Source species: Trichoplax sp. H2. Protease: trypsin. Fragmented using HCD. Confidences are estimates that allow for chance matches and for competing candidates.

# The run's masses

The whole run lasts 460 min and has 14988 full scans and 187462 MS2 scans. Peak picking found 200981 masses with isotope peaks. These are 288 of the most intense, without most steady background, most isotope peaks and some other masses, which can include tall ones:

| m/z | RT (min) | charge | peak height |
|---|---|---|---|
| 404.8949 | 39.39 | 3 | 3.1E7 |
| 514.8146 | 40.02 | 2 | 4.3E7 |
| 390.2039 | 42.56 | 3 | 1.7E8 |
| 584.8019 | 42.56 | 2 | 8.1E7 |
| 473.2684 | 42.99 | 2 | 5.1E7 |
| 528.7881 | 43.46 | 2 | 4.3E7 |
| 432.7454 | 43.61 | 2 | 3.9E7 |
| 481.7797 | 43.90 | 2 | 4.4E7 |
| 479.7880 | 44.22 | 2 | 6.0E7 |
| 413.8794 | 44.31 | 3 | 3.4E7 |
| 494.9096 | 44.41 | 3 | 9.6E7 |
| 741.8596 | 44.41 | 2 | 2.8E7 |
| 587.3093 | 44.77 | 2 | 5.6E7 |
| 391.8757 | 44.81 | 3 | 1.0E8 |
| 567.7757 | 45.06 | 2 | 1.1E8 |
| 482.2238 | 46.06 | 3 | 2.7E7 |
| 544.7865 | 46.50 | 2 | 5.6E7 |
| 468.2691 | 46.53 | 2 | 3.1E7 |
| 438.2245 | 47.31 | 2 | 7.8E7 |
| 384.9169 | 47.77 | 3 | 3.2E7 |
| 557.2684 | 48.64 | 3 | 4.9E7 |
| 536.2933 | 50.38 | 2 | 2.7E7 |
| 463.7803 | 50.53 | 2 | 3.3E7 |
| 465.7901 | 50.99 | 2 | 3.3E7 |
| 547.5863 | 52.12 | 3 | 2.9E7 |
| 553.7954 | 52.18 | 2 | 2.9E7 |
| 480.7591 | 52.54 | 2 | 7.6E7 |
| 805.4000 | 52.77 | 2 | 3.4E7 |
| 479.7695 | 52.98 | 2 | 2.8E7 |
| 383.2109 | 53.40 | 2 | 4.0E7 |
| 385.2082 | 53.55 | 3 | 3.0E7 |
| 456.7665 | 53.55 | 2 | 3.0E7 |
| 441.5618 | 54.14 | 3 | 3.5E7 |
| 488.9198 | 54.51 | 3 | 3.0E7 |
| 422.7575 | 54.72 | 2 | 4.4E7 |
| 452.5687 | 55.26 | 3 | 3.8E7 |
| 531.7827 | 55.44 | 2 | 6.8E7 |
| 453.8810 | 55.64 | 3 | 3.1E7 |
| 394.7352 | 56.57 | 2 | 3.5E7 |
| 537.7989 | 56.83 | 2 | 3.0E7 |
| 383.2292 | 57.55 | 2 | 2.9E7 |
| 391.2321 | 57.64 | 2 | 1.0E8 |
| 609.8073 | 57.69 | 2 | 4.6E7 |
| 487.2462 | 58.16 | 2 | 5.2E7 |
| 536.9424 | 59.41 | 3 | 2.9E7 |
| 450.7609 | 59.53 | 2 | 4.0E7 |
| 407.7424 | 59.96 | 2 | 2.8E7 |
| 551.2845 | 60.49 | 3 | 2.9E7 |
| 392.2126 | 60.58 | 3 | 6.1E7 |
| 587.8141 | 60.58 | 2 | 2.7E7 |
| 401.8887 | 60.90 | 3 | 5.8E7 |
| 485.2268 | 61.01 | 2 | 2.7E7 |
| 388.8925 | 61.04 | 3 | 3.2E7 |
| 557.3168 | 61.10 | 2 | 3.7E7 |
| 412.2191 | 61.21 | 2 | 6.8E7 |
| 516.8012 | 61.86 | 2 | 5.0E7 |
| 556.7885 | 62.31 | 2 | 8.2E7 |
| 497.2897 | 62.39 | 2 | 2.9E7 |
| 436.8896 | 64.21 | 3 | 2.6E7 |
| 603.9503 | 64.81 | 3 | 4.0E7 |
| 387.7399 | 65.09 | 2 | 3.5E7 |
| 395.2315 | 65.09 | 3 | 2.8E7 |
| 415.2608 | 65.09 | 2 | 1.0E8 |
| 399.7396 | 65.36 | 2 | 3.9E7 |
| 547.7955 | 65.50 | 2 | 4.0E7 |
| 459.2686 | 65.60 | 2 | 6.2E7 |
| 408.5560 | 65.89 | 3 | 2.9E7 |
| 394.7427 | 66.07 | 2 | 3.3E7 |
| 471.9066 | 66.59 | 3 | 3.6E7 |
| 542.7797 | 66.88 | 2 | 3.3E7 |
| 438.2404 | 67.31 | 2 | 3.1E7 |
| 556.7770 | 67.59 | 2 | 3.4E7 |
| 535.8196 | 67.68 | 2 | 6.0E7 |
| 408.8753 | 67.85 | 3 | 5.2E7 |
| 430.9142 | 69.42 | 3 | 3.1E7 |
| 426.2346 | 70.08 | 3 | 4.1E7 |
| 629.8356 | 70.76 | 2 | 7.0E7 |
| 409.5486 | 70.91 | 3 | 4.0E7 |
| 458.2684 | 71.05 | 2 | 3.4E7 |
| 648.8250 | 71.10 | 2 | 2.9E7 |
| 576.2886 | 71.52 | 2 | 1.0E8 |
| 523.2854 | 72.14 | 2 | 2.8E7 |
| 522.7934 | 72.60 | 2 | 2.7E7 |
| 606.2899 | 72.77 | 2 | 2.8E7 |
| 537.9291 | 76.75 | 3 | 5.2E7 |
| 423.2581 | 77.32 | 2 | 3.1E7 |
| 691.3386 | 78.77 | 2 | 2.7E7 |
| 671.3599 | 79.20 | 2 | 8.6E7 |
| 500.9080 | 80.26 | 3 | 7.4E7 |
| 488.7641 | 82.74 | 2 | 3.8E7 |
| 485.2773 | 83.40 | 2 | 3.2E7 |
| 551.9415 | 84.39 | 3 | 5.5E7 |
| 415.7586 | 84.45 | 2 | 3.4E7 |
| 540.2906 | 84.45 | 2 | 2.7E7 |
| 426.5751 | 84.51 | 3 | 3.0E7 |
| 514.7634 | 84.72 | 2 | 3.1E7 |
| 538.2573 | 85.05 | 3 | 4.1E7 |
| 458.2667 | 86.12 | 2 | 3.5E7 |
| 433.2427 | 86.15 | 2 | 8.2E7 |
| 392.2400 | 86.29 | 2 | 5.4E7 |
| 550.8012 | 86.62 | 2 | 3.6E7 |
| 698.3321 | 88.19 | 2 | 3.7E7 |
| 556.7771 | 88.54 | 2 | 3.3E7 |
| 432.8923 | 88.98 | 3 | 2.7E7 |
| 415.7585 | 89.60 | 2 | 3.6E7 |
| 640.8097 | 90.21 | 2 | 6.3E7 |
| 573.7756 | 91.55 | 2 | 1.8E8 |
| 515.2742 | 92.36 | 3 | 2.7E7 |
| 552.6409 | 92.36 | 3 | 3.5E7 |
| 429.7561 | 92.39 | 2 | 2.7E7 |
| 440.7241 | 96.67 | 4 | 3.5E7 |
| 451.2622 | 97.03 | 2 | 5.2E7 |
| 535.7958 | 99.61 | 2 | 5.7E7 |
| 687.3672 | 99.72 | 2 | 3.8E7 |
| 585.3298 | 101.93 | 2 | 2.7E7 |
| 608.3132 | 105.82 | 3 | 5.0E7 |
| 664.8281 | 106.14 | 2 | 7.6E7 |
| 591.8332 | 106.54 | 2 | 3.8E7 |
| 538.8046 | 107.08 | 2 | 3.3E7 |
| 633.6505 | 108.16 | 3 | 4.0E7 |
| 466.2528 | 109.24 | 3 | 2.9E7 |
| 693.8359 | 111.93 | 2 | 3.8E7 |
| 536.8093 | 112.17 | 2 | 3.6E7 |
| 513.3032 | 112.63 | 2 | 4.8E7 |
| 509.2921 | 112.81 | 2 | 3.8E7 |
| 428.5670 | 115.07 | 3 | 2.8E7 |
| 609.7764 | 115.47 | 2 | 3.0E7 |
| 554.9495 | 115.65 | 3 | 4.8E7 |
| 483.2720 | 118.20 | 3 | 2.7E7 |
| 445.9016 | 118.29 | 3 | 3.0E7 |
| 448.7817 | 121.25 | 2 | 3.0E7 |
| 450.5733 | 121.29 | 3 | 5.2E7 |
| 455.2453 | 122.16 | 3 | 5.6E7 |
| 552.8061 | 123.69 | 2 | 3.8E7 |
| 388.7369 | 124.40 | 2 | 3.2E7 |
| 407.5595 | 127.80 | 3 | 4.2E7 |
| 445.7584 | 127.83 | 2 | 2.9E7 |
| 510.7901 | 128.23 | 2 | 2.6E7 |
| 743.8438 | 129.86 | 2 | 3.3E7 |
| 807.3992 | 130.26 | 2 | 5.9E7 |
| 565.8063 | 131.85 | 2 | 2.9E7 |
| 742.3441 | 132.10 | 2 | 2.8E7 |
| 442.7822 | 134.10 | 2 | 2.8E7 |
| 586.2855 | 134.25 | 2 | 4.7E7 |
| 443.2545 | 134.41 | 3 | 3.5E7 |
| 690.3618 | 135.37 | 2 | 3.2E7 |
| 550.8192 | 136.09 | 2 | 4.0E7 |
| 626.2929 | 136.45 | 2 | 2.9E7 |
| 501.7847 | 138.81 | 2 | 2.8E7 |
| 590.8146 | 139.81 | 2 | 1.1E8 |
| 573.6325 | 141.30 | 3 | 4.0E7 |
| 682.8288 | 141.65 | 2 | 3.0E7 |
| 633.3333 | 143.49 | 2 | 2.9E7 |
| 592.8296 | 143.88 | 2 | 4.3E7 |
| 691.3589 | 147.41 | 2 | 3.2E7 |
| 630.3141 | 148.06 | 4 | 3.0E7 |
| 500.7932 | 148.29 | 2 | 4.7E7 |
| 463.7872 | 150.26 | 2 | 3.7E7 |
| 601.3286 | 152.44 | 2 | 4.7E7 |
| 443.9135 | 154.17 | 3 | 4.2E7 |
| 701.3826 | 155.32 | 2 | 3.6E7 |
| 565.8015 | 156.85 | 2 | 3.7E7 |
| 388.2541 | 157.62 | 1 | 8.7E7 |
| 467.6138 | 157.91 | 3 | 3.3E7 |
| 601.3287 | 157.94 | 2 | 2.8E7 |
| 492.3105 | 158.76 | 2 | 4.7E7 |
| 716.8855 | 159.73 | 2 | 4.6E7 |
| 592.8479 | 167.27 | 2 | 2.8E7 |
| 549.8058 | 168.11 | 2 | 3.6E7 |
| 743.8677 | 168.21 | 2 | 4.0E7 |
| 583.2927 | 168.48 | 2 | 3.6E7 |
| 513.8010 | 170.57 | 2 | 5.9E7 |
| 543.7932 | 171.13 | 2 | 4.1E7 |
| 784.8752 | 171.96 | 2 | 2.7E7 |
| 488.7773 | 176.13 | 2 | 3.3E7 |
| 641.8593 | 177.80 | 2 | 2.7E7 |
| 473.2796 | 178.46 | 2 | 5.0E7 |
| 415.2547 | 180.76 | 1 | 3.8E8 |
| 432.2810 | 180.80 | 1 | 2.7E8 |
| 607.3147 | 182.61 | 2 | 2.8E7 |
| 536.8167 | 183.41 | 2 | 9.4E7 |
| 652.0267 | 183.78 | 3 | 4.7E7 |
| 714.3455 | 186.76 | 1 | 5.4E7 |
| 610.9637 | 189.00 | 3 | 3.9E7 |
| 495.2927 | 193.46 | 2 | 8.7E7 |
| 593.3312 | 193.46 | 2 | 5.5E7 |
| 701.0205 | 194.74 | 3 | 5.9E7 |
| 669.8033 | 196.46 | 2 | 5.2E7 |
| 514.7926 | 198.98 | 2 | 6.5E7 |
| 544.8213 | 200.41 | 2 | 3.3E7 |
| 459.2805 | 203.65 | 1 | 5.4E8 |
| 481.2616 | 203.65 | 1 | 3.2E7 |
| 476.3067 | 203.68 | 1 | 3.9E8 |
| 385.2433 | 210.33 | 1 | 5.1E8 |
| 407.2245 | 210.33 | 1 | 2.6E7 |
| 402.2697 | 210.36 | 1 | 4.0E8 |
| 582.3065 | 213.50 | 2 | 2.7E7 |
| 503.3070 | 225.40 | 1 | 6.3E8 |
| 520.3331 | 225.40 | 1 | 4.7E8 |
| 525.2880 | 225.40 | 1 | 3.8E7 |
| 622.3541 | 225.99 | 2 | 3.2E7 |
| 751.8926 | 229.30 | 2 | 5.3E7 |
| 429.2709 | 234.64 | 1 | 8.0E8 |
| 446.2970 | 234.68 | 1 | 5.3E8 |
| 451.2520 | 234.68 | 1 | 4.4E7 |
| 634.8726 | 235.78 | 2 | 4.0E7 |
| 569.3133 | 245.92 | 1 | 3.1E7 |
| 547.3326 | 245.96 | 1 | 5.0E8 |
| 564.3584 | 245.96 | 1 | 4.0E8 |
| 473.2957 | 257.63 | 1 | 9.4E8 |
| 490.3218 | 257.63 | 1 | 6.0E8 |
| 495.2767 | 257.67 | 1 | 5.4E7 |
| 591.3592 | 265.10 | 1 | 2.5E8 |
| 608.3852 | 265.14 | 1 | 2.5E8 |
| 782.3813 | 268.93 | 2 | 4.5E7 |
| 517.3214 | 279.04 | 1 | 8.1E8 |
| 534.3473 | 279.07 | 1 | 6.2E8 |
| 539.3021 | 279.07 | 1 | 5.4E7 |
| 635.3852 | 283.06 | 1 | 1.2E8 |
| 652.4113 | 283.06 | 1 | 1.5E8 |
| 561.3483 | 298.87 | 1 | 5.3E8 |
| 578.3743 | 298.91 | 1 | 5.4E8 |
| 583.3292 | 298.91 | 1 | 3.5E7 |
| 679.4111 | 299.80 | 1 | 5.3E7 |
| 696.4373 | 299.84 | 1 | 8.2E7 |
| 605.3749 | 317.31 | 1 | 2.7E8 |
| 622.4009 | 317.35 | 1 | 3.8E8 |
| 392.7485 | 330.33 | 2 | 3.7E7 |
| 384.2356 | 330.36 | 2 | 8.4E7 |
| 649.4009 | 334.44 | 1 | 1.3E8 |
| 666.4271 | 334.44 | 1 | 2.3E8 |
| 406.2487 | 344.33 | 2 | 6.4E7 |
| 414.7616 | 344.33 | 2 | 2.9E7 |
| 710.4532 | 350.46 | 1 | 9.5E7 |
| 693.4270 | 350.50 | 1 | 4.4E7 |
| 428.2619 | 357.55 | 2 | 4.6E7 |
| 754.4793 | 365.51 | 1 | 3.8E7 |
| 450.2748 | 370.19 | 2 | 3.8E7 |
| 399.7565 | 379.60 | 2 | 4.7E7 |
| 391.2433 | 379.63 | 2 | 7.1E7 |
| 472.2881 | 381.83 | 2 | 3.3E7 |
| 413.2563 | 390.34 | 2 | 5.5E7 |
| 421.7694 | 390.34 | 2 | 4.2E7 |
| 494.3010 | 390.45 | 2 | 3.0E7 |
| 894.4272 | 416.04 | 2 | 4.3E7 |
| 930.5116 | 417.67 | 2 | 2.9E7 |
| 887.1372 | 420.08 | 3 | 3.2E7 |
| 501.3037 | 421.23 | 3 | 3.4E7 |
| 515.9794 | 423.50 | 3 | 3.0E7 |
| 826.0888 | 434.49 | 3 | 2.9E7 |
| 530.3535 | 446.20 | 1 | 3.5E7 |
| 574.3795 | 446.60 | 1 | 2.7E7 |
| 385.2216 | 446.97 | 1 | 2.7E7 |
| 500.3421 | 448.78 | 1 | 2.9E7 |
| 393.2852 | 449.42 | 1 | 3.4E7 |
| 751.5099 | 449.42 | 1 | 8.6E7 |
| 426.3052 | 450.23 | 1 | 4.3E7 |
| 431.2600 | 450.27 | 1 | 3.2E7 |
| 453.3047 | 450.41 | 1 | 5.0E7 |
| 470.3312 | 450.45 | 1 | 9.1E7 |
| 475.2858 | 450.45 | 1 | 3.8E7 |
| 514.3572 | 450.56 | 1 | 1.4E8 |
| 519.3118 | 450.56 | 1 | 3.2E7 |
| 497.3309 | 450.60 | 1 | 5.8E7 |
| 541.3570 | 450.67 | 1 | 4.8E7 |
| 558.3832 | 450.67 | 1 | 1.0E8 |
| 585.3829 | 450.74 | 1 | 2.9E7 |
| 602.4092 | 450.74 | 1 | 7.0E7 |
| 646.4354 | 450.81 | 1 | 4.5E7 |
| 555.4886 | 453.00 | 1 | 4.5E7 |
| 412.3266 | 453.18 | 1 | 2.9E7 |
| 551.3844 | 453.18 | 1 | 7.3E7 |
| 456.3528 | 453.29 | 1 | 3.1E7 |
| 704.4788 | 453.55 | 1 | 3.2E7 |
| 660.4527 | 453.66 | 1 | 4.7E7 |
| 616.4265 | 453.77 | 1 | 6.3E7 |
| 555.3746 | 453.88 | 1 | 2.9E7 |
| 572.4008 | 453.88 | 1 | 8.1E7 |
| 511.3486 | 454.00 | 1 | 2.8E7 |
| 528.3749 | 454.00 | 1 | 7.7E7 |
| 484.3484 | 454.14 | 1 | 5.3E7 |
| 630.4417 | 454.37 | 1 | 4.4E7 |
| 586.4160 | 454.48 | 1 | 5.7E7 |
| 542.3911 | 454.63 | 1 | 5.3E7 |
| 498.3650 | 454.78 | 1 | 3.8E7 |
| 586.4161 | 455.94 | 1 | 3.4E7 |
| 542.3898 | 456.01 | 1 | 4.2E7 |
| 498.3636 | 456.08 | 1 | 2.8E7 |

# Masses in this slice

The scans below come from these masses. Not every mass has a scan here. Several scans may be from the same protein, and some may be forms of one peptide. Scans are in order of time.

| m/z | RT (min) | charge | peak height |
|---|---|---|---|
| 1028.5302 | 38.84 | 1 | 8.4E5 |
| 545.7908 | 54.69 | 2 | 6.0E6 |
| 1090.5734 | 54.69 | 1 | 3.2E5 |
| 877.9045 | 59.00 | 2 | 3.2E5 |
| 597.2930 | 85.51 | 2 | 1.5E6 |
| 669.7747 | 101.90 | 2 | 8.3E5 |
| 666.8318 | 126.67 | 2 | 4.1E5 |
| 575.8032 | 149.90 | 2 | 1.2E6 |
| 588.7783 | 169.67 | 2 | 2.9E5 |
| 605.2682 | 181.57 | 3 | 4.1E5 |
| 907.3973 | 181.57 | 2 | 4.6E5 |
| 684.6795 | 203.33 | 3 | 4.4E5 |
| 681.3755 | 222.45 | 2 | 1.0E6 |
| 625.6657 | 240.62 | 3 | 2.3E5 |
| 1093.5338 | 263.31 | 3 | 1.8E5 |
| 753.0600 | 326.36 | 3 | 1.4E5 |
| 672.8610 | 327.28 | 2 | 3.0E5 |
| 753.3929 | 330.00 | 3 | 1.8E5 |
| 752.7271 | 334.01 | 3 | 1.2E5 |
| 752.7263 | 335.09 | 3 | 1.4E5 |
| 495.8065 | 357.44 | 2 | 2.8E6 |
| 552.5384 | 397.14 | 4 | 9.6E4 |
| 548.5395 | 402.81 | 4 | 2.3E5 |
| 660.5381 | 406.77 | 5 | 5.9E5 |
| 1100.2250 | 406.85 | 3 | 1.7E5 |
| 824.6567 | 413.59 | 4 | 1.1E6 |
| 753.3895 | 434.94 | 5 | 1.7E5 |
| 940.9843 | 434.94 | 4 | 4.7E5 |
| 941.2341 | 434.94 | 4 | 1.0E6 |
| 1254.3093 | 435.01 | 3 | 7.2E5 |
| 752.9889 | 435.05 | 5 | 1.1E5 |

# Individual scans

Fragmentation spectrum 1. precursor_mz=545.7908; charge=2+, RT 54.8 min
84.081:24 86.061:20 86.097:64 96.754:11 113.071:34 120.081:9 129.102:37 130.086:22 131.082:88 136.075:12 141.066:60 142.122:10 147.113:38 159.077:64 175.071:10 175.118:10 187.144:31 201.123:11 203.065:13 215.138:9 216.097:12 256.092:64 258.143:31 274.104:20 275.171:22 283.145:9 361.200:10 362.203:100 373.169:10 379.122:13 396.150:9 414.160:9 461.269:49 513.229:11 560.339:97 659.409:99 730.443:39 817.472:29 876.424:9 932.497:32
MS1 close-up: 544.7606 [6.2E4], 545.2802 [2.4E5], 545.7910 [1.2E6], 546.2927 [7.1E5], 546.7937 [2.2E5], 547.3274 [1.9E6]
What each peak is: 362.203: y3, 659.409: y6, 560.339: y5, 131.082: a2, 159.077: b2, 256.092: b3-H2O, 141.066: b2-H2O, 461.269: y4, 730.443: y7, 147.113: y1, 129.102: y1-H2O, 932.497: y9, 258.143: y2-NH3, 817.472: y8, 84.081: imm(K-NH3), 130.086: y1-NH3, 275.171: y2, 274.104: b3, 203.065: DS internal, 216.097: SQ internal, 513.229: b6-H2O, 175.071: DS-CO internal, 373.169: DSAV internal, 414.160: b5-H2O
Matches: {"GTDSAVVVSQK": "99%"}
Source protein: Proteasome subunit alpha type (TRIADDRAFT_27191, B3S0R2, Trichoplax adhaerens)

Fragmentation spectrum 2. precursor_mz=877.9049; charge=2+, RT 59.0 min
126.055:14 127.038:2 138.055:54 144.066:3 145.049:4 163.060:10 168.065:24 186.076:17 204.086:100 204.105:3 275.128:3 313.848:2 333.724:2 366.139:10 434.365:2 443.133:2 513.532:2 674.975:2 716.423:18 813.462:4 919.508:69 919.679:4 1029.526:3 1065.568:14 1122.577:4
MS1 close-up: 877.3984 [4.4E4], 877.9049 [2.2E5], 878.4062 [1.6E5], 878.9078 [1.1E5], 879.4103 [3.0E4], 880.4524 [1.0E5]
What each peak is: 919.508: y8
Matches: {"SLEC[Carbamidomethyl]C[Carbamidomethyl]WRAAEMTLK": "35%"}
Source protein: Nucleolar protein 9 (TRIADDRAFT_59864, B3S6N1, Trichoplax adhaerens), if the peptide is right

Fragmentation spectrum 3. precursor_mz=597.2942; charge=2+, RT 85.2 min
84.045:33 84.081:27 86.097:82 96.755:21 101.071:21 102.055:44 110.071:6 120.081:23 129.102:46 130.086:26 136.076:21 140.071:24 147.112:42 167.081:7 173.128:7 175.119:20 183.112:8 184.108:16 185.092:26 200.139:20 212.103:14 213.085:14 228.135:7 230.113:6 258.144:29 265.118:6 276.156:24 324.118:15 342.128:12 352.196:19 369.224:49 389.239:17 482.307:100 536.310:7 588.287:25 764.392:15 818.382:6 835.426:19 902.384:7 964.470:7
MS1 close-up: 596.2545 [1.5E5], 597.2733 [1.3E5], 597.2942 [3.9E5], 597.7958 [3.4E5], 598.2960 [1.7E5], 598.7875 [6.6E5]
What each peak is: 86.097: imm(L/I), 129.102: y1-H2O, 102.055: imm(E), 147.112: y1, 84.045: imm(E-H2O), 258.144: y2-H2O, 84.081: imm(K-NH3), 130.086: y1-NH3, 588.287: precursor-H2O²⁺, 276.156: y2, 120.081: imm(F), 101.071: a1, 835.426: y7, 389.239: y3, 764.392: y6, 212.103: b2-H2O, 213.085: b2-NH3, 342.128: b3-NH3, 536.310: y4, 964.470: y8, 230.113: b2
Matches: {"QTEANNFLEK": "99%"}
Source protein: Proteasome subunit alpha type (TRIADDRAFT_27191, B3S0R2, Trichoplax adhaerens)

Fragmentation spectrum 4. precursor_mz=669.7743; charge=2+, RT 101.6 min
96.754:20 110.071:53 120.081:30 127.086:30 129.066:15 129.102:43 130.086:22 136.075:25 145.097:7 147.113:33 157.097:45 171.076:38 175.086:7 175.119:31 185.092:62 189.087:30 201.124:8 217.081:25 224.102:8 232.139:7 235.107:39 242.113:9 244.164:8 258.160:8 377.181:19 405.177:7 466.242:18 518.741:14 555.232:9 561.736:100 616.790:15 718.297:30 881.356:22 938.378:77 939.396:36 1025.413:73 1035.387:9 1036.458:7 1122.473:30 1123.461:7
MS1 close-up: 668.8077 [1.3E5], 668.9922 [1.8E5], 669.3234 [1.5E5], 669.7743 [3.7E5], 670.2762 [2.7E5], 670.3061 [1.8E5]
What each peak is: 561.736: y9²⁺, 938.378: y7, 1025.413: y8, 185.092: PS internal, 157.097: PS-CO internal, 175.119: y1, 1122.473: y9, 189.087: a2, 718.297: y5, 136.075: imm(Y), 217.081: b2, 881.356: y6, 242.113: PSG internal, 555.232: y4, 224.102: PSG-H2O internal, 405.177: PSGY internal
Matches: {"TDPSGYYC[Carbamidomethyl]GYR": "99%"}
Source protein: Proteasome subunit alpha type (TRIADDRAFT_27191, B3S0R2, Trichoplax adhaerens)

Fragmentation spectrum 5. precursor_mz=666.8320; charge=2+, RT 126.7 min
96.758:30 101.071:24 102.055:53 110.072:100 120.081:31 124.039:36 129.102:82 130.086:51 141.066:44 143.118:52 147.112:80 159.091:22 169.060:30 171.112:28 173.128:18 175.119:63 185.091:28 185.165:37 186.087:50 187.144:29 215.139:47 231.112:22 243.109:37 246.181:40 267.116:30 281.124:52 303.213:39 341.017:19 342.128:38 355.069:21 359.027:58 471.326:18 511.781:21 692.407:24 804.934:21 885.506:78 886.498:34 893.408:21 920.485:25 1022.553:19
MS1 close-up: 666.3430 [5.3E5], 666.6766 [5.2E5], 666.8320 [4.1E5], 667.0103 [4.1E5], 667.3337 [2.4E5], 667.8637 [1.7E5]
What each peak is: 175.119: y1, 102.055: imm(E), 303.213: y2, 342.128: b3, 120.081: imm(F), 185.091: a2, 920.485: y7, 101.071: imm(Q), 692.407: y5
Matches: {"[Gln->pyro-Glu]-QTEANNFLEKR": "99%"}
Source protein: Proteasome subunit alpha type (TRIADDRAFT_27191, B3S0R2, Trichoplax adhaerens)

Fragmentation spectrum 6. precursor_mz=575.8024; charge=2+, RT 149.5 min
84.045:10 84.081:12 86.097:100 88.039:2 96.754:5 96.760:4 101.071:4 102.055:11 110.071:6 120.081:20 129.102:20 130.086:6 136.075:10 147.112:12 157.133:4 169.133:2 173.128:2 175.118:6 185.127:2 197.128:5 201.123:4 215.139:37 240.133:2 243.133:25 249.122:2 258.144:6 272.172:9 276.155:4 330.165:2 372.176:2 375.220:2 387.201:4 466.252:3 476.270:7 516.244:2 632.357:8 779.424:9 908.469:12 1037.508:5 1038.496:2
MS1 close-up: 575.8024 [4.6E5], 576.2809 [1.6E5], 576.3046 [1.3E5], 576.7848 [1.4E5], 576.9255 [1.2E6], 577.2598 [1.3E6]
What each peak is: 86.097: imm(L/I), 215.139: a2, 243.133: b2, 120.081: imm(F), 129.102: y1-H2O, 84.081: imm(K-NH3), 908.469: y8, 147.112: y1, 102.055: imm(E), 84.045: imm(E-H2O), 779.424: y7, 632.357: y6, 476.270: y4, 130.086: y1-NH3, 258.144: y2-H2O, 1037.508: y9, 201.123: VT internal, 276.155: y2, 173.128: VT-CO internal, 330.165: TVE internal, 375.220: y3, 372.176: b3
Matches: {"IEEFGVTVEK": "99%"}
Source protein: Very long-chain specific acyl-CoA dehydrogenase, mitochondrial (TRIADDRAFT_20833, B3RN56, Trichoplax adhaerens)

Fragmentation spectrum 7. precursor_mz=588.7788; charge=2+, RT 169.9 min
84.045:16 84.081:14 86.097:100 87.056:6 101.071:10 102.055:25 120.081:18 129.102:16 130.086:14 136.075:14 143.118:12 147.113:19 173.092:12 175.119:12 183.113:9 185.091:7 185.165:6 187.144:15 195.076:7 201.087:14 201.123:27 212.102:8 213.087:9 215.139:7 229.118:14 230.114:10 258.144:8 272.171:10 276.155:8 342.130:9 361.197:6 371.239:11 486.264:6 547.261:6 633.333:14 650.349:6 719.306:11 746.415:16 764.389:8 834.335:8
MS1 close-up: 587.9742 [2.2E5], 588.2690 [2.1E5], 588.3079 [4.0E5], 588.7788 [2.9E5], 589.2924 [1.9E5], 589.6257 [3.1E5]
Compared with scan 3, this peptide measures about 17.03 Da lighter. The peaks in common include that scan's y1, y2 and y6. Shifted by that mass: scan 3's b2 to 213.087.
What each peak is: 86.097: imm(L/I), 102.055: imm(E), 147.113: y1, 120.081: imm(F), 84.045: a1, 129.102: y1-H2O, 201.087: EA internal, 633.333: y5-NH3, 84.081: imm(K-NH3), 130.086: y1-NH3, 173.092: EA-CO internal, 101.071: imm(Q), 342.130: b3, 213.087: b2, 258.144: y2-H2O, 764.389: y6, 276.155: y2, 185.091: a2, 195.076: b2-H2O, 650.349: y5, 87.056: imm(N)
Matches: {"[Gln->pyro-Glu]-QTEANNFLEK": "99%"}
Source protein: Proteasome subunit alpha type (TRIADDRAFT_27191, B3S0R2, Trichoplax adhaerens)

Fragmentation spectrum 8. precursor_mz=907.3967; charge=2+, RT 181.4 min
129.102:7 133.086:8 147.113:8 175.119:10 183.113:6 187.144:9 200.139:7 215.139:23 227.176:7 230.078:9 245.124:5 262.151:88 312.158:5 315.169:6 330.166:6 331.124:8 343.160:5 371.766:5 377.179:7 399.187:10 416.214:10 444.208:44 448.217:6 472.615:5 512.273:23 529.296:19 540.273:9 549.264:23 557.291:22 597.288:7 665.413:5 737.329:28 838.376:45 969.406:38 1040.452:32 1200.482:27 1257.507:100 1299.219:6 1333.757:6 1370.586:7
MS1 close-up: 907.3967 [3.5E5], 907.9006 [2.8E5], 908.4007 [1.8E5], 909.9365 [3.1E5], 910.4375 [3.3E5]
What each peak is: 1257.507: y12, 262.151: y2, 838.376: y8, 444.208: b4, 969.406: y9, 1040.452: y10, 737.329: y7, 1200.482: y11, 549.264: y5, 215.139: b2, 557.291: b5, 529.296: a5, 175.119: y1, 416.214: a4, 540.273: b5-NH3, 187.144: a2, 230.078: DN internal, 331.124: TDN internal, 597.288: b6-NH3, 1370.586: y13, 377.179: y3, 330.166: b3, 448.217: y4, 343.160: DNI internal, 312.158: b3-H2O, 245.124: y2-NH3
Matches: {"LTDNIGC[Carbamidomethyl]AMTGMTADSR": "99%"}
Source protein: Proteasome subunit alpha type (TRIADDRAFT_27191, B3S0R2, Trichoplax adhaerens)

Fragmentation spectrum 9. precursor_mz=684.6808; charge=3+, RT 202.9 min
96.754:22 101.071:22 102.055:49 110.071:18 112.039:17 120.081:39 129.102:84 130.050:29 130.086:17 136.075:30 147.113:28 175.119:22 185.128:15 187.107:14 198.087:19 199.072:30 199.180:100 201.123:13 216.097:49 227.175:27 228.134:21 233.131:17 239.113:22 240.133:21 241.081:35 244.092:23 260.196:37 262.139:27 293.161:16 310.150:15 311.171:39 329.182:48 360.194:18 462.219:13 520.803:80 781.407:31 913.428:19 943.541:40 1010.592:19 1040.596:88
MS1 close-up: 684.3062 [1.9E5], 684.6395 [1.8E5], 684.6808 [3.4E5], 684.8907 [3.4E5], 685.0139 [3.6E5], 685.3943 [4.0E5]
What each peak is: 199.180: a2, 102.055: imm(E), 262.139: y2, 227.175: b2, 913.428: y16²⁺, 110.071: imm(H), 462.219: y4
Matches: {"ILNENEIDNHLTALAEKD": "60%"}
Source protein: Proteasome subunit alpha type (TRIADDRAFT_27191, B3S0R2, Trichoplax adhaerens), if the peptide is right

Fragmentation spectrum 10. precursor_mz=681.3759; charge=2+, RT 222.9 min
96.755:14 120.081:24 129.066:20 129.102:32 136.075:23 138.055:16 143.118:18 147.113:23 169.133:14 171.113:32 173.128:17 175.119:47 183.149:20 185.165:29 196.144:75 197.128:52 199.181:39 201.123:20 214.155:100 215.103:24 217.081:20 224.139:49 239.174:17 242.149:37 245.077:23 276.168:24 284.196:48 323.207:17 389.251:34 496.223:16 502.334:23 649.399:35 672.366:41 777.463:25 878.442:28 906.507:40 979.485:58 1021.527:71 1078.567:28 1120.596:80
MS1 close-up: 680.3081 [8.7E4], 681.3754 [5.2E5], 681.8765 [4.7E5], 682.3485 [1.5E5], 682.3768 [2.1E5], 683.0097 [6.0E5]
What each peak is: 214.155: a2, 1120.596: y9, 1021.527: y8, 224.139: b2-H2O, 175.119: y1, 672.366: precursor-H2O²⁺, 906.507: y7, 242.149: b2, 649.399: y5, 389.251: y3, 777.463: y6, 215.103: VD internal, 276.168: y2, 120.081: imm(F), 502.334: y4, 245.077: DE internal, 217.081: DE-CO internal, 323.207: b3-H2O
Matches: {"QIVDEQFLLTR": "99%"}
Source protein: Very long-chain specific acyl-CoA dehydrogenase, mitochondrial (TRIADDRAFT_20833, B3RN56, Trichoplax adhaerens)

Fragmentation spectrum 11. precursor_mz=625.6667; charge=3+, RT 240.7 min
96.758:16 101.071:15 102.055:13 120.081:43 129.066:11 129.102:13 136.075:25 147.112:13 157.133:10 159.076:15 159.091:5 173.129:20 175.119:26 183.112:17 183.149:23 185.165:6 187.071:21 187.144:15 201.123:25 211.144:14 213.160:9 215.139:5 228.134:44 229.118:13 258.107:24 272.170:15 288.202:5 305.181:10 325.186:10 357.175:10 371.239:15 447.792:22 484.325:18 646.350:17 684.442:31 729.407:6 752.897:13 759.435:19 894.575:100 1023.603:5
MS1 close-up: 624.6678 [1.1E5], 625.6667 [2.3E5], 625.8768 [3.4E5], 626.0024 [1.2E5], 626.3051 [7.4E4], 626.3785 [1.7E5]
What each peak is: 258.107: b3, 187.071: b2, 159.076: a2, 102.055: imm(E), 129.102: y1-H2O, 752.897: y14²⁺, 147.112: y1, 305.181: y3, 729.407: y7
Matches: {"ADAIGPLEHLEPVIDGTK": "90%"}
Source protein: Uncharacterized protein (TRIADDRAFT_56229, B3RXJ2, Trichoplax adhaerens)
Likely interfering peptide: GAVEPISIIVPR, charge 2, m/z 625.88; its peaks: 129.066: b2, 175.119: y1, 228.134: b3, 272.170: y2, 357.175: b4, 371.239: y3, 484.325: y4, 684.442: y6, 894.575: y8

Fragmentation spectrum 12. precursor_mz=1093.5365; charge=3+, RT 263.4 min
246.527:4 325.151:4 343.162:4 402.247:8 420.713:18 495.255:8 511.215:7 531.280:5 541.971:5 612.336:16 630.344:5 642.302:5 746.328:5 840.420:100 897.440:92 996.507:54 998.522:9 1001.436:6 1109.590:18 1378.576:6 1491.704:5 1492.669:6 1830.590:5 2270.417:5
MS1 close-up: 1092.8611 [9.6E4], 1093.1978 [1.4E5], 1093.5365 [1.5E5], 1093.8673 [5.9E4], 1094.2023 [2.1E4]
What each peak is: -
Matches: unassigned

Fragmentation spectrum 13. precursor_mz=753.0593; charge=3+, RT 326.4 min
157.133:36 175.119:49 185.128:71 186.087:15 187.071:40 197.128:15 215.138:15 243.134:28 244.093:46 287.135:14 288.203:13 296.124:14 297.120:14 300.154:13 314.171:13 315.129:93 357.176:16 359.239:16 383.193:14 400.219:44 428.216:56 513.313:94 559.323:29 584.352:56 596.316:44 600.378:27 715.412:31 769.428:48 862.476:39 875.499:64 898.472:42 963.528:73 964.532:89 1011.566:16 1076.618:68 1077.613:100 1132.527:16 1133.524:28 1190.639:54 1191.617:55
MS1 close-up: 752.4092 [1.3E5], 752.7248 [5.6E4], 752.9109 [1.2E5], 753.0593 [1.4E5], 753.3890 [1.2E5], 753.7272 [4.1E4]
What each peak is: 513.313: y4, 315.129: ENA internal, 428.216: IENA internal, 584.352: y5, 175.119: y1, 769.428: y7, 898.472: y8, 559.323: b5, 1133.524: b10 iso1, 1132.527: b10, 1011.566: y9, 357.176: IEN internal, 297.120: ENA-H2O internal, 288.203: y2
Matches: {"QFIGISNNEELIENAAPQLR picked at isotope +1": "90%"}
Source protein: Very long-chain specific acyl-CoA dehydrogenase, mitochondrial (TRIADDRAFT_20833, B3RN56, Trichoplax adhaerens)

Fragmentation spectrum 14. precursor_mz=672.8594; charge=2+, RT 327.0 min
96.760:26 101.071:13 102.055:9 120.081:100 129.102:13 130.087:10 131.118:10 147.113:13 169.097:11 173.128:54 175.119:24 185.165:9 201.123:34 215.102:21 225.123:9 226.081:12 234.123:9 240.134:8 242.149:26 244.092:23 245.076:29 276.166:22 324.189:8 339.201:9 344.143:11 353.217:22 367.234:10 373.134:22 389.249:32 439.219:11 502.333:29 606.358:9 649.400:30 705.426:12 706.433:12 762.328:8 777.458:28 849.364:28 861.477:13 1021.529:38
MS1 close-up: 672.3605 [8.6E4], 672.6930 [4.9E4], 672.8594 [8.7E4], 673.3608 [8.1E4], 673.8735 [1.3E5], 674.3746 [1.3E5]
Relative to scan 10, this peptide measures about 17.03 Da lighter. Recurring here: that scan's y1, y2, y3, y4, y5, y6 and y8. Moved by the same mass: scan 10's b2 to 225.123.
What each peak is: 120.081: imm(F), 1021.529: y8, 389.249: y3, 649.400: y5, 245.076: DE internal, 502.333: y4, 777.458: y6, 175.119: y1, 373.134: DEQ internal, 276.166: y2, 215.102: VD internal, 101.071: imm(Q), 344.143: VDE internal, 439.219: b4, 102.055: imm(E), 225.123: b2, 324.189: b3
Matches: {"[Gln->pyro-Glu]-QIVDEQFLLTR": "99%"}
Source protein: Very long-chain specific acyl-CoA dehydrogenase, mitochondrial (TRIADDRAFT_20833, B3RN56, Trichoplax adhaerens)

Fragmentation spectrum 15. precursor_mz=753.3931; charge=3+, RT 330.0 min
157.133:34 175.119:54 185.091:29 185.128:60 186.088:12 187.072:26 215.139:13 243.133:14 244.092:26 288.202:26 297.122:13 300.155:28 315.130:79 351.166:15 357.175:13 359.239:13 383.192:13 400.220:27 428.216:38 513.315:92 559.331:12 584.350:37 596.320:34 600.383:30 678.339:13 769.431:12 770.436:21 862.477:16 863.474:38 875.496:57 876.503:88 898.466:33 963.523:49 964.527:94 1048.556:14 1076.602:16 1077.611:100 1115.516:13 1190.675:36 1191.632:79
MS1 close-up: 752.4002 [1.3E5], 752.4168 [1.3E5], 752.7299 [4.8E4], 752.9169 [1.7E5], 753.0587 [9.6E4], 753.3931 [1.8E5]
What each peak is: 513.315: y4, 175.119: y1, 584.350: y5, 898.466: y8, 288.202: y2, 770.436: y7 iso1, 769.431: y7
Matches: {"QFIGISNNEELIENAAPQLR picked at isotope +2": "85%"}
Source protein: Very long-chain specific acyl-CoA dehydrogenase, mitochondrial (TRIADDRAFT_20833, B3RN56, Trichoplax adhaerens)

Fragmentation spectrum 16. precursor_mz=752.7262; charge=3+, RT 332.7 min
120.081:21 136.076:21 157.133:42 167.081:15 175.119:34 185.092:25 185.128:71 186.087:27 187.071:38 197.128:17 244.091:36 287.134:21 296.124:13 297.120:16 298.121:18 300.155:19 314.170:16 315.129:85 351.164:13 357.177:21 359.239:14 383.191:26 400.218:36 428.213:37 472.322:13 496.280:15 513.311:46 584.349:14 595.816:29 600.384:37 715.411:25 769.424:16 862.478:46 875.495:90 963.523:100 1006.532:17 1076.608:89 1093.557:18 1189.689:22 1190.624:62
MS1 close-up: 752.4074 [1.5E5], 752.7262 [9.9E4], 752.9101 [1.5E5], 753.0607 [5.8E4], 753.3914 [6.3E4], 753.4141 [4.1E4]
What each peak is: 513.311: y4, 175.119: y1, 120.081: imm(F), 769.424: y7, 496.280: y4-NH3, 584.349: y5
Matches: {"QFIGISNNEELIENAAPQLR": "60%"}
Source protein: Very long-chain specific acyl-CoA dehydrogenase, mitochondrial (TRIADDRAFT_20833, B3RN56, Trichoplax adhaerens), if the peptide is right
Likely interfering peptide: AGGEILTFDQLALR, charge 2, m/z 752.41; its peaks: 186.087: b3, 315.129: b4, 359.239: y3, 428.213: b5, 472.322: y4, 600.384: y5, 715.411: y6, 862.478: y7, 963.523: y8, 1076.608: y9, 1189.689: y10

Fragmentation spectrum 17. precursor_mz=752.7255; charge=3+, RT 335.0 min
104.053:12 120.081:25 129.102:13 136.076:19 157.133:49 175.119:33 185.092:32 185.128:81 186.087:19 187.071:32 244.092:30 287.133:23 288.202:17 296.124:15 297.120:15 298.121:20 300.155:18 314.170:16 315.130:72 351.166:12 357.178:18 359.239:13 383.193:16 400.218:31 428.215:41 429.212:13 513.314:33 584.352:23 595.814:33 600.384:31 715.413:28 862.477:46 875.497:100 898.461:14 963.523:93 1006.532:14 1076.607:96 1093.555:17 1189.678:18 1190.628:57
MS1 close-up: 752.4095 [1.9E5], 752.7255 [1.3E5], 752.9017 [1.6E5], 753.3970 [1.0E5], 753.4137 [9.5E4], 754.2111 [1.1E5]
What each peak is: 513.314: y4, 175.119: y1, 120.081: imm(F), 584.352: y5, 288.202: y2, 429.212: b4-NH3
Matches: {"QFIGISNNEELIENAAPQLR": "90%"}
Source protein: Very long-chain specific acyl-CoA dehydrogenase, mitochondrial (TRIADDRAFT_20833, B3RN56, Trichoplax adhaerens)
Likely interfering peptide: AGGEILTFDQLALR, charge 2, m/z 752.41; its peaks: 186.087: b3, 315.130: b4, 359.239: y3, 428.215: b5, 600.384: y5, 715.413: y6, 862.477: y7, 963.523: y8, 1076.607: y9

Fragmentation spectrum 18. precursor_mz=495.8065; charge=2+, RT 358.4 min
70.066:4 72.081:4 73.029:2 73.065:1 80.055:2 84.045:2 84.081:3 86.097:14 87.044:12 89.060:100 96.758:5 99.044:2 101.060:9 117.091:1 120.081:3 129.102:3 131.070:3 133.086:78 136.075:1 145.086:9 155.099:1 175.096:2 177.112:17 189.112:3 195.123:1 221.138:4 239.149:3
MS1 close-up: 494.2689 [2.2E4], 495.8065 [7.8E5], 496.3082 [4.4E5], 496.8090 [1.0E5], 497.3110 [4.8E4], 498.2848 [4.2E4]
What each peak is: -
Matches: not identified

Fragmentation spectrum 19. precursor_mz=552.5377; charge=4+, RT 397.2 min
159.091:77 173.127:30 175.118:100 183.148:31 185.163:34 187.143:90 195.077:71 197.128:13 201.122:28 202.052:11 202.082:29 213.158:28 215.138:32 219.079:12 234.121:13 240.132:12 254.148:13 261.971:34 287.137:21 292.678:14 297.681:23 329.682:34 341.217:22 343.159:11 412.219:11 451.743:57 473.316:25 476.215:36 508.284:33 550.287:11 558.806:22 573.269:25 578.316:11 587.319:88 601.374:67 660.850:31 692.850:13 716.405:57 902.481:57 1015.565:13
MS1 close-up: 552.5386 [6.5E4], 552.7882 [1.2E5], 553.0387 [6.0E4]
What each peak is: 175.118: y1, 187.143: TL-CO internal, 587.319: y10²⁺, 159.091: imm(W), 601.374: y5, 451.743: y7²⁺, 716.405: y6, 902.481: y7, 476.215: b4, 508.284: y8²⁺, 215.138: TL internal, 660.850: y11²⁺, 173.127: IS-CO internal, 202.082: SN internal, 201.122: IS internal, 473.316: y4, 573.269: b5, 558.806: y9²⁺, 287.137: b5²⁺, 292.678: y5-NH3²⁺, 1015.565: y8, 197.128: TL-H2O internal, 219.079: b2, 412.219: b4-CH4SO, 578.316: y10-H2O²⁺
Matches: {"AM[Oxidation]KEPISNFGTLWDQGIKR": "99%"}
Source protein: Very long-chain specific acyl-CoA dehydrogenase, mitochondrial (TRIADDRAFT_20833, B3RN56, Trichoplax adhaerens)

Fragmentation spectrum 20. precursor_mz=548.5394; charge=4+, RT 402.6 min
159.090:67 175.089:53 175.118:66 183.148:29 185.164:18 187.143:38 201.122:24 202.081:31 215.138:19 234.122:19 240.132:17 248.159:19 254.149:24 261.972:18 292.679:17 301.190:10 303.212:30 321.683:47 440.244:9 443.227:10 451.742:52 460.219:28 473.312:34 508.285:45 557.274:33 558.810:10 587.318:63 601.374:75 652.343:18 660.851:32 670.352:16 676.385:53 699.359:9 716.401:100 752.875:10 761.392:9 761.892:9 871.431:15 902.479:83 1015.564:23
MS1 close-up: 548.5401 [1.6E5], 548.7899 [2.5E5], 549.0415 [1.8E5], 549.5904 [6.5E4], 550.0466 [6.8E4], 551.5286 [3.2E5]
Against scan 19, the neutral mass is about 15.99 Da lighter. Recurring here: that scan's y6, y7, y7²⁺, y8, y8²⁺, y9²⁺, y10²⁺ and y11²⁺. Moved by the same mass: that scan's b4 to 460.219, b5 to 557.274.
What each peak is: 716.401: y6, 902.479: y7, 601.374: y5, 159.090: imm(W), 175.118: y1, 587.318: y10²⁺, 175.089: a2, 451.742: y7²⁺, 508.285: y8²⁺, 187.143: TL-CO internal, 473.312: y4, 557.274: b5, 660.851: y11²⁺, 202.081: SN internal, 303.212: y2, 460.219: b4, 201.122: IS internal, 1015.564: y8, 215.138: TL internal, 652.343: b6-H2O, 292.679: y5-NH3²⁺, 670.352: b6, 871.431: b8, 558.810: y9²⁺, 443.227: y7-NH3²⁺, 301.190: y5²⁺, 752.875: y13-NH3²⁺, 761.892: y13²⁺ iso1, 761.392: y13²⁺
Matches: {"AMKEPISNFGTLWDQGIKR": "99%"}
Source protein: Very long-chain specific acyl-CoA dehydrogenase, mitochondrial (TRIADDRAFT_20833, B3RN56, Trichoplax adhaerens)

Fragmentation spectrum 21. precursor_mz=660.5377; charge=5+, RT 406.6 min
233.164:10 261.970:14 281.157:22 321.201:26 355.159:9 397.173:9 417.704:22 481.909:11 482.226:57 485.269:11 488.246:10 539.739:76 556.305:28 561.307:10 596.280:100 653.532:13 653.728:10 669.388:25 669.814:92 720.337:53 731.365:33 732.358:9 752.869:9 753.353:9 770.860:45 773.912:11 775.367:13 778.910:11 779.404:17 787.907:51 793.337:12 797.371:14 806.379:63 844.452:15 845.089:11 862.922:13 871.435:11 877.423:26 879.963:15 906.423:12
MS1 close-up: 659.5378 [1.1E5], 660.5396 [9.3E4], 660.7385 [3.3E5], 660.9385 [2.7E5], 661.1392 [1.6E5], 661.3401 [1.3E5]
What each peak is: 596.280: y10²⁺, 669.814: y11²⁺, 539.739: y9²⁺, 806.379: y14²⁺, 482.226: y8²⁺, 720.337: y12²⁺, 787.907: b14²⁺, 770.860: y13²⁺, 731.365: b13²⁺, 556.305: b5, 877.423: y23³⁺, 669.388: b6, 417.704: y7²⁺, 281.157: y4²⁺, 779.404: b21³⁺, 844.452: b15²⁺, 879.963: b16²⁺, 797.371: y14-H2O²⁺, 862.922: y15²⁺, 485.269: IKEN internal, 561.307: y4
Matches: {"AIKENLPTAEHEQLLATTFIDEASDRTER": "99%"}
Source protein: Very long-chain specific acyl-CoA dehydrogenase, mitochondrial (TRIADDRAFT_20833, B3RN56, Trichoplax adhaerens)

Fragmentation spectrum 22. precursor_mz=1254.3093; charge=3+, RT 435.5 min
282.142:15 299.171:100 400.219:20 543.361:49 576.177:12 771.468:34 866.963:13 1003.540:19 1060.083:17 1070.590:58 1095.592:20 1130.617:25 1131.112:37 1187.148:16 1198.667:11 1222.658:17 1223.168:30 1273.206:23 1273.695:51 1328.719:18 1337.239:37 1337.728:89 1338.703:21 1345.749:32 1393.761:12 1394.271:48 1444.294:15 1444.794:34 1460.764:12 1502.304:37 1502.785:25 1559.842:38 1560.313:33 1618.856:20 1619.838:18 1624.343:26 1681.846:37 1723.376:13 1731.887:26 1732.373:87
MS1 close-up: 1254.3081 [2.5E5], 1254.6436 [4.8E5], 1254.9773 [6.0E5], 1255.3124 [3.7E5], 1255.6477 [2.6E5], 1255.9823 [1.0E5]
What each peak is: 299.171: b3, 1070.590: y10, 543.361: y5, 1131.112: y22²⁺ iso1, 1337.239: y26²⁺, 1444.794: y28²⁺ iso1, 771.468: y7, 1345.749: y12, 1223.168: y24²⁺ iso1, 1731.887: y33²⁺, 1130.617: y22²⁺, 1273.206: y25²⁺, 400.219: b4, 1618.856: y15, 1328.719: y12-NH3, 1222.658: y24²⁺, 1187.148: y23²⁺, 282.142: b3-NH3, 1444.294: y28²⁺, 1723.376: y33-NH3²⁺, 1460.764: y13, 1393.761: y27²⁺, 1198.667: y11
Matches: {"NAITDEDDTIQTAIAALSSVLSADFKPSDLDVGIVR": "90%"}
Source protein: Proteasome subunit alpha type (TRIADDRAFT_27191, B3S0R2, Trichoplax adhaerens)

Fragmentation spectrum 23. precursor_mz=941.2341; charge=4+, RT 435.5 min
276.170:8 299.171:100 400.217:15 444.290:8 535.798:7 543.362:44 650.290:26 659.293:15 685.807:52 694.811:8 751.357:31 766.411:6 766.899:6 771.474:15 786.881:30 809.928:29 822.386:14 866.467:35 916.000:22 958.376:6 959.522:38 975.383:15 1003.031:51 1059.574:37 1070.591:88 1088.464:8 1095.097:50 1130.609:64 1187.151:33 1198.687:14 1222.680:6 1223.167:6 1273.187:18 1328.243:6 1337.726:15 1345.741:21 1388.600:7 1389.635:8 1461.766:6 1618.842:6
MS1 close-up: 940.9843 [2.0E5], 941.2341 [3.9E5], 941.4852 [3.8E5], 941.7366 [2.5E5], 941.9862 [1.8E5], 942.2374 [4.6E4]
What each peak is: 299.171: b3, 1070.591: y10, 1130.609: y22²⁺, 1003.031: y19²⁺, 1095.097: y21²⁺, 543.362: y5, 959.522: y18²⁺, 1059.574: y20²⁺, 866.467: y16²⁺, 1187.151: y23²⁺, 809.928: y15²⁺, 916.000: y17²⁺, 1345.741: y12, 1273.187: y25²⁺, 771.474: y7, 975.383: b9, 400.217: b4, 1198.687: y11, 1088.464: b10, 444.290: y4, 276.170: FK internal, 535.798: y10²⁺, 1388.600: b13, 766.411: y14²⁺, 1618.842: y15, 1328.243: y26-H2O²⁺, 958.376: b9-NH3, 1222.680: y24²⁺
Matches: {"NAITDEDDTIQTAIAALSSVLSADFKPSDLDVGIVR picked at isotope +1": "99%"}
Source protein: Proteasome subunit alpha type (TRIADDRAFT_27191, B3S0R2, Trichoplax adhaerens)

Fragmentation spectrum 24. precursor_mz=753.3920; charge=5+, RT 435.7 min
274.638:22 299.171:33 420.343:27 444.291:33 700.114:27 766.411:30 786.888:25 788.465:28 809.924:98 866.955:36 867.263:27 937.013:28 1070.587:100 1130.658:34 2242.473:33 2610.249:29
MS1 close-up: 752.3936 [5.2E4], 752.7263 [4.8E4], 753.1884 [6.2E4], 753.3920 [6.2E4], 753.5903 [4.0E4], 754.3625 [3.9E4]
What each peak is: 1070.587: y10, 809.924: y15²⁺, 299.171: b3, 444.291: y4, 766.411: y14²⁺
Matches: {"NAITDEDDTIQTAIAALSSVLSADFKPSDLDVGIVR picked at isotope +2": "60%"}
Source protein: Proteasome subunit alpha type (TRIADDRAFT_27191, B3S0R2, Trichoplax adhaerens), if the peptide is right

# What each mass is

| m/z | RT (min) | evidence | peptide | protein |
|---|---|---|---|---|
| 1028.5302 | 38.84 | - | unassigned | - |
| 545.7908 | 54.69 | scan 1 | GTDSAVVVSQK | Proteasome subunit alpha type (B3S0R2) |
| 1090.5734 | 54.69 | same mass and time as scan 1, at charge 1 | GTDSAVVVSQK | Proteasome subunit alpha type (B3S0R2) |
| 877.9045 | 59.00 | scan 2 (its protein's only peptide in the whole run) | SLEC[Carbamidomethyl]C[Carbamidomethyl]WRAAEMTLK (only a guess) | Nucleolar protein 9 (B3S6N1), if the peptide is right (rests on one peptide) |
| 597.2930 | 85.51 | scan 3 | QTEANNFLEK | Proteasome subunit alpha type (B3S0R2) |
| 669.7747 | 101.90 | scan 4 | TDPSGYYC[Carbamidomethyl]GYR | Proteasome subunit alpha type (B3S0R2) |
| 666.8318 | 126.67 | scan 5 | [Gln->pyro-Glu]-QTEANNFLEKR | Proteasome subunit alpha type (B3S0R2) |
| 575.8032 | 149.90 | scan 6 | IEEFGVTVEK | Very long-chain specific acyl-CoA dehydrogenase, mitochondrial (B3RN56) |
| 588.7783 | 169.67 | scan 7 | [Gln->pyro-Glu]-QTEANNFLEK | Proteasome subunit alpha type (B3S0R2) |
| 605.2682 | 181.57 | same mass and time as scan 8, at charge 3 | LTDNIGC[Carbamidomethyl]AMTGMTADSR | Proteasome subunit alpha type (B3S0R2) |
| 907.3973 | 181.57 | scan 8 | LTDNIGC[Carbamidomethyl]AMTGMTADSR | Proteasome subunit alpha type (B3S0R2) |
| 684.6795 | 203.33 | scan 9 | ILNENEIDNHLTALAEKD (uncertain) | Proteasome subunit alpha type (B3S0R2), if the peptide is right |
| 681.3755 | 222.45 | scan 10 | QIVDEQFLLTR | Very long-chain specific acyl-CoA dehydrogenase, mitochondrial (B3RN56) |
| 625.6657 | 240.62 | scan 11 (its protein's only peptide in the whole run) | ADAIGPLEHLEPVIDGTK | Uncharacterized protein (B3RXJ2) (rests on one peptide) |
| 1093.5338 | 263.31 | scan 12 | unassigned | - |
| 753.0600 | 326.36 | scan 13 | QFIGISNNEELIENAAPQLR picked at isotope +1 | Very long-chain specific acyl-CoA dehydrogenase, mitochondrial (B3RN56) |
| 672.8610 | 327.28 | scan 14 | [Gln->pyro-Glu]-QIVDEQFLLTR | Very long-chain specific acyl-CoA dehydrogenase, mitochondrial (B3RN56) |
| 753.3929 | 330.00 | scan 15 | QFIGISNNEELIENAAPQLR picked at isotope +2 | Very long-chain specific acyl-CoA dehydrogenase, mitochondrial (B3RN56) |
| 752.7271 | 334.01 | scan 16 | QFIGISNNEELIENAAPQLR (uncertain) | Very long-chain specific acyl-CoA dehydrogenase, mitochondrial (B3RN56), if the peptide is right |
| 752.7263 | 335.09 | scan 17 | QFIGISNNEELIENAAPQLR | Very long-chain specific acyl-CoA dehydrogenase, mitochondrial (B3RN56) |
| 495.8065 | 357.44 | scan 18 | unassigned | - |
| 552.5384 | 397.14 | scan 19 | AM[Oxidation]KEPISNFGTLWDQGIKR | Very long-chain specific acyl-CoA dehydrogenase, mitochondrial (B3RN56) |
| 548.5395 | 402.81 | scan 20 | AMKEPISNFGTLWDQGIKR | Very long-chain specific acyl-CoA dehydrogenase, mitochondrial (B3RN56) |
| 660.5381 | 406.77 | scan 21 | AIKENLPTAEHEQLLATTFIDEASDRTER | Very long-chain specific acyl-CoA dehydrogenase, mitochondrial (B3RN56) |
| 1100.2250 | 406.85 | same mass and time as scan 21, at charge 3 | AIKENLPTAEHEQLLATTFIDEASDRTER | Very long-chain specific acyl-CoA dehydrogenase, mitochondrial (B3RN56) |
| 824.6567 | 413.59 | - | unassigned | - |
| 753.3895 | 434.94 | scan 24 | NAITDEDDTIQTAIAALSSVLSADFKPSDLDVGIVR picked at isotope +2 (uncertain) | Proteasome subunit alpha type (B3S0R2), if the peptide is right |
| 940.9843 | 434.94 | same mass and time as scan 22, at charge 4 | NAITDEDDTIQTAIAALSSVLSADFKPSDLDVGIVR | Proteasome subunit alpha type (B3S0R2) |
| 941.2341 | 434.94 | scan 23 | NAITDEDDTIQTAIAALSSVLSADFKPSDLDVGIVR picked at isotope +1 | Proteasome subunit alpha type (B3S0R2) |
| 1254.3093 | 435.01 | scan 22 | NAITDEDDTIQTAIAALSSVLSADFKPSDLDVGIVR | Proteasome subunit alpha type (B3S0R2) |
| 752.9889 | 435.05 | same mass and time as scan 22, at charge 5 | NAITDEDDTIQTAIAALSSVLSADFKPSDLDVGIVR | Proteasome subunit alpha type (B3S0R2) |

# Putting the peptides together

- Scans 1, 3, 4, 5, 7, 8, 22 and 23: 6 peptides of Proteasome subunit alpha type (TRIADDRAFT_27191, B3S0R2, Trichoplax adhaerens). These scans cover residues 47-57, 75-91, 157-167, 175-185 and 189-224 of its 249 residues. Scans 9 and 24 may belong here too.
- Scans 6, 10, 13, 14, 15, 17, 19, 20 and 21: 5 peptides of Very long-chain specific acyl-CoA dehydrogenase, mitochondrial (TRIADDRAFT_20833, B3RN56, Trichoplax adhaerens). These scans cover residues 469-487, 490-509, 519-528, 536-546 and 567-595 of its 633 residues. Scan 16 may belong here too.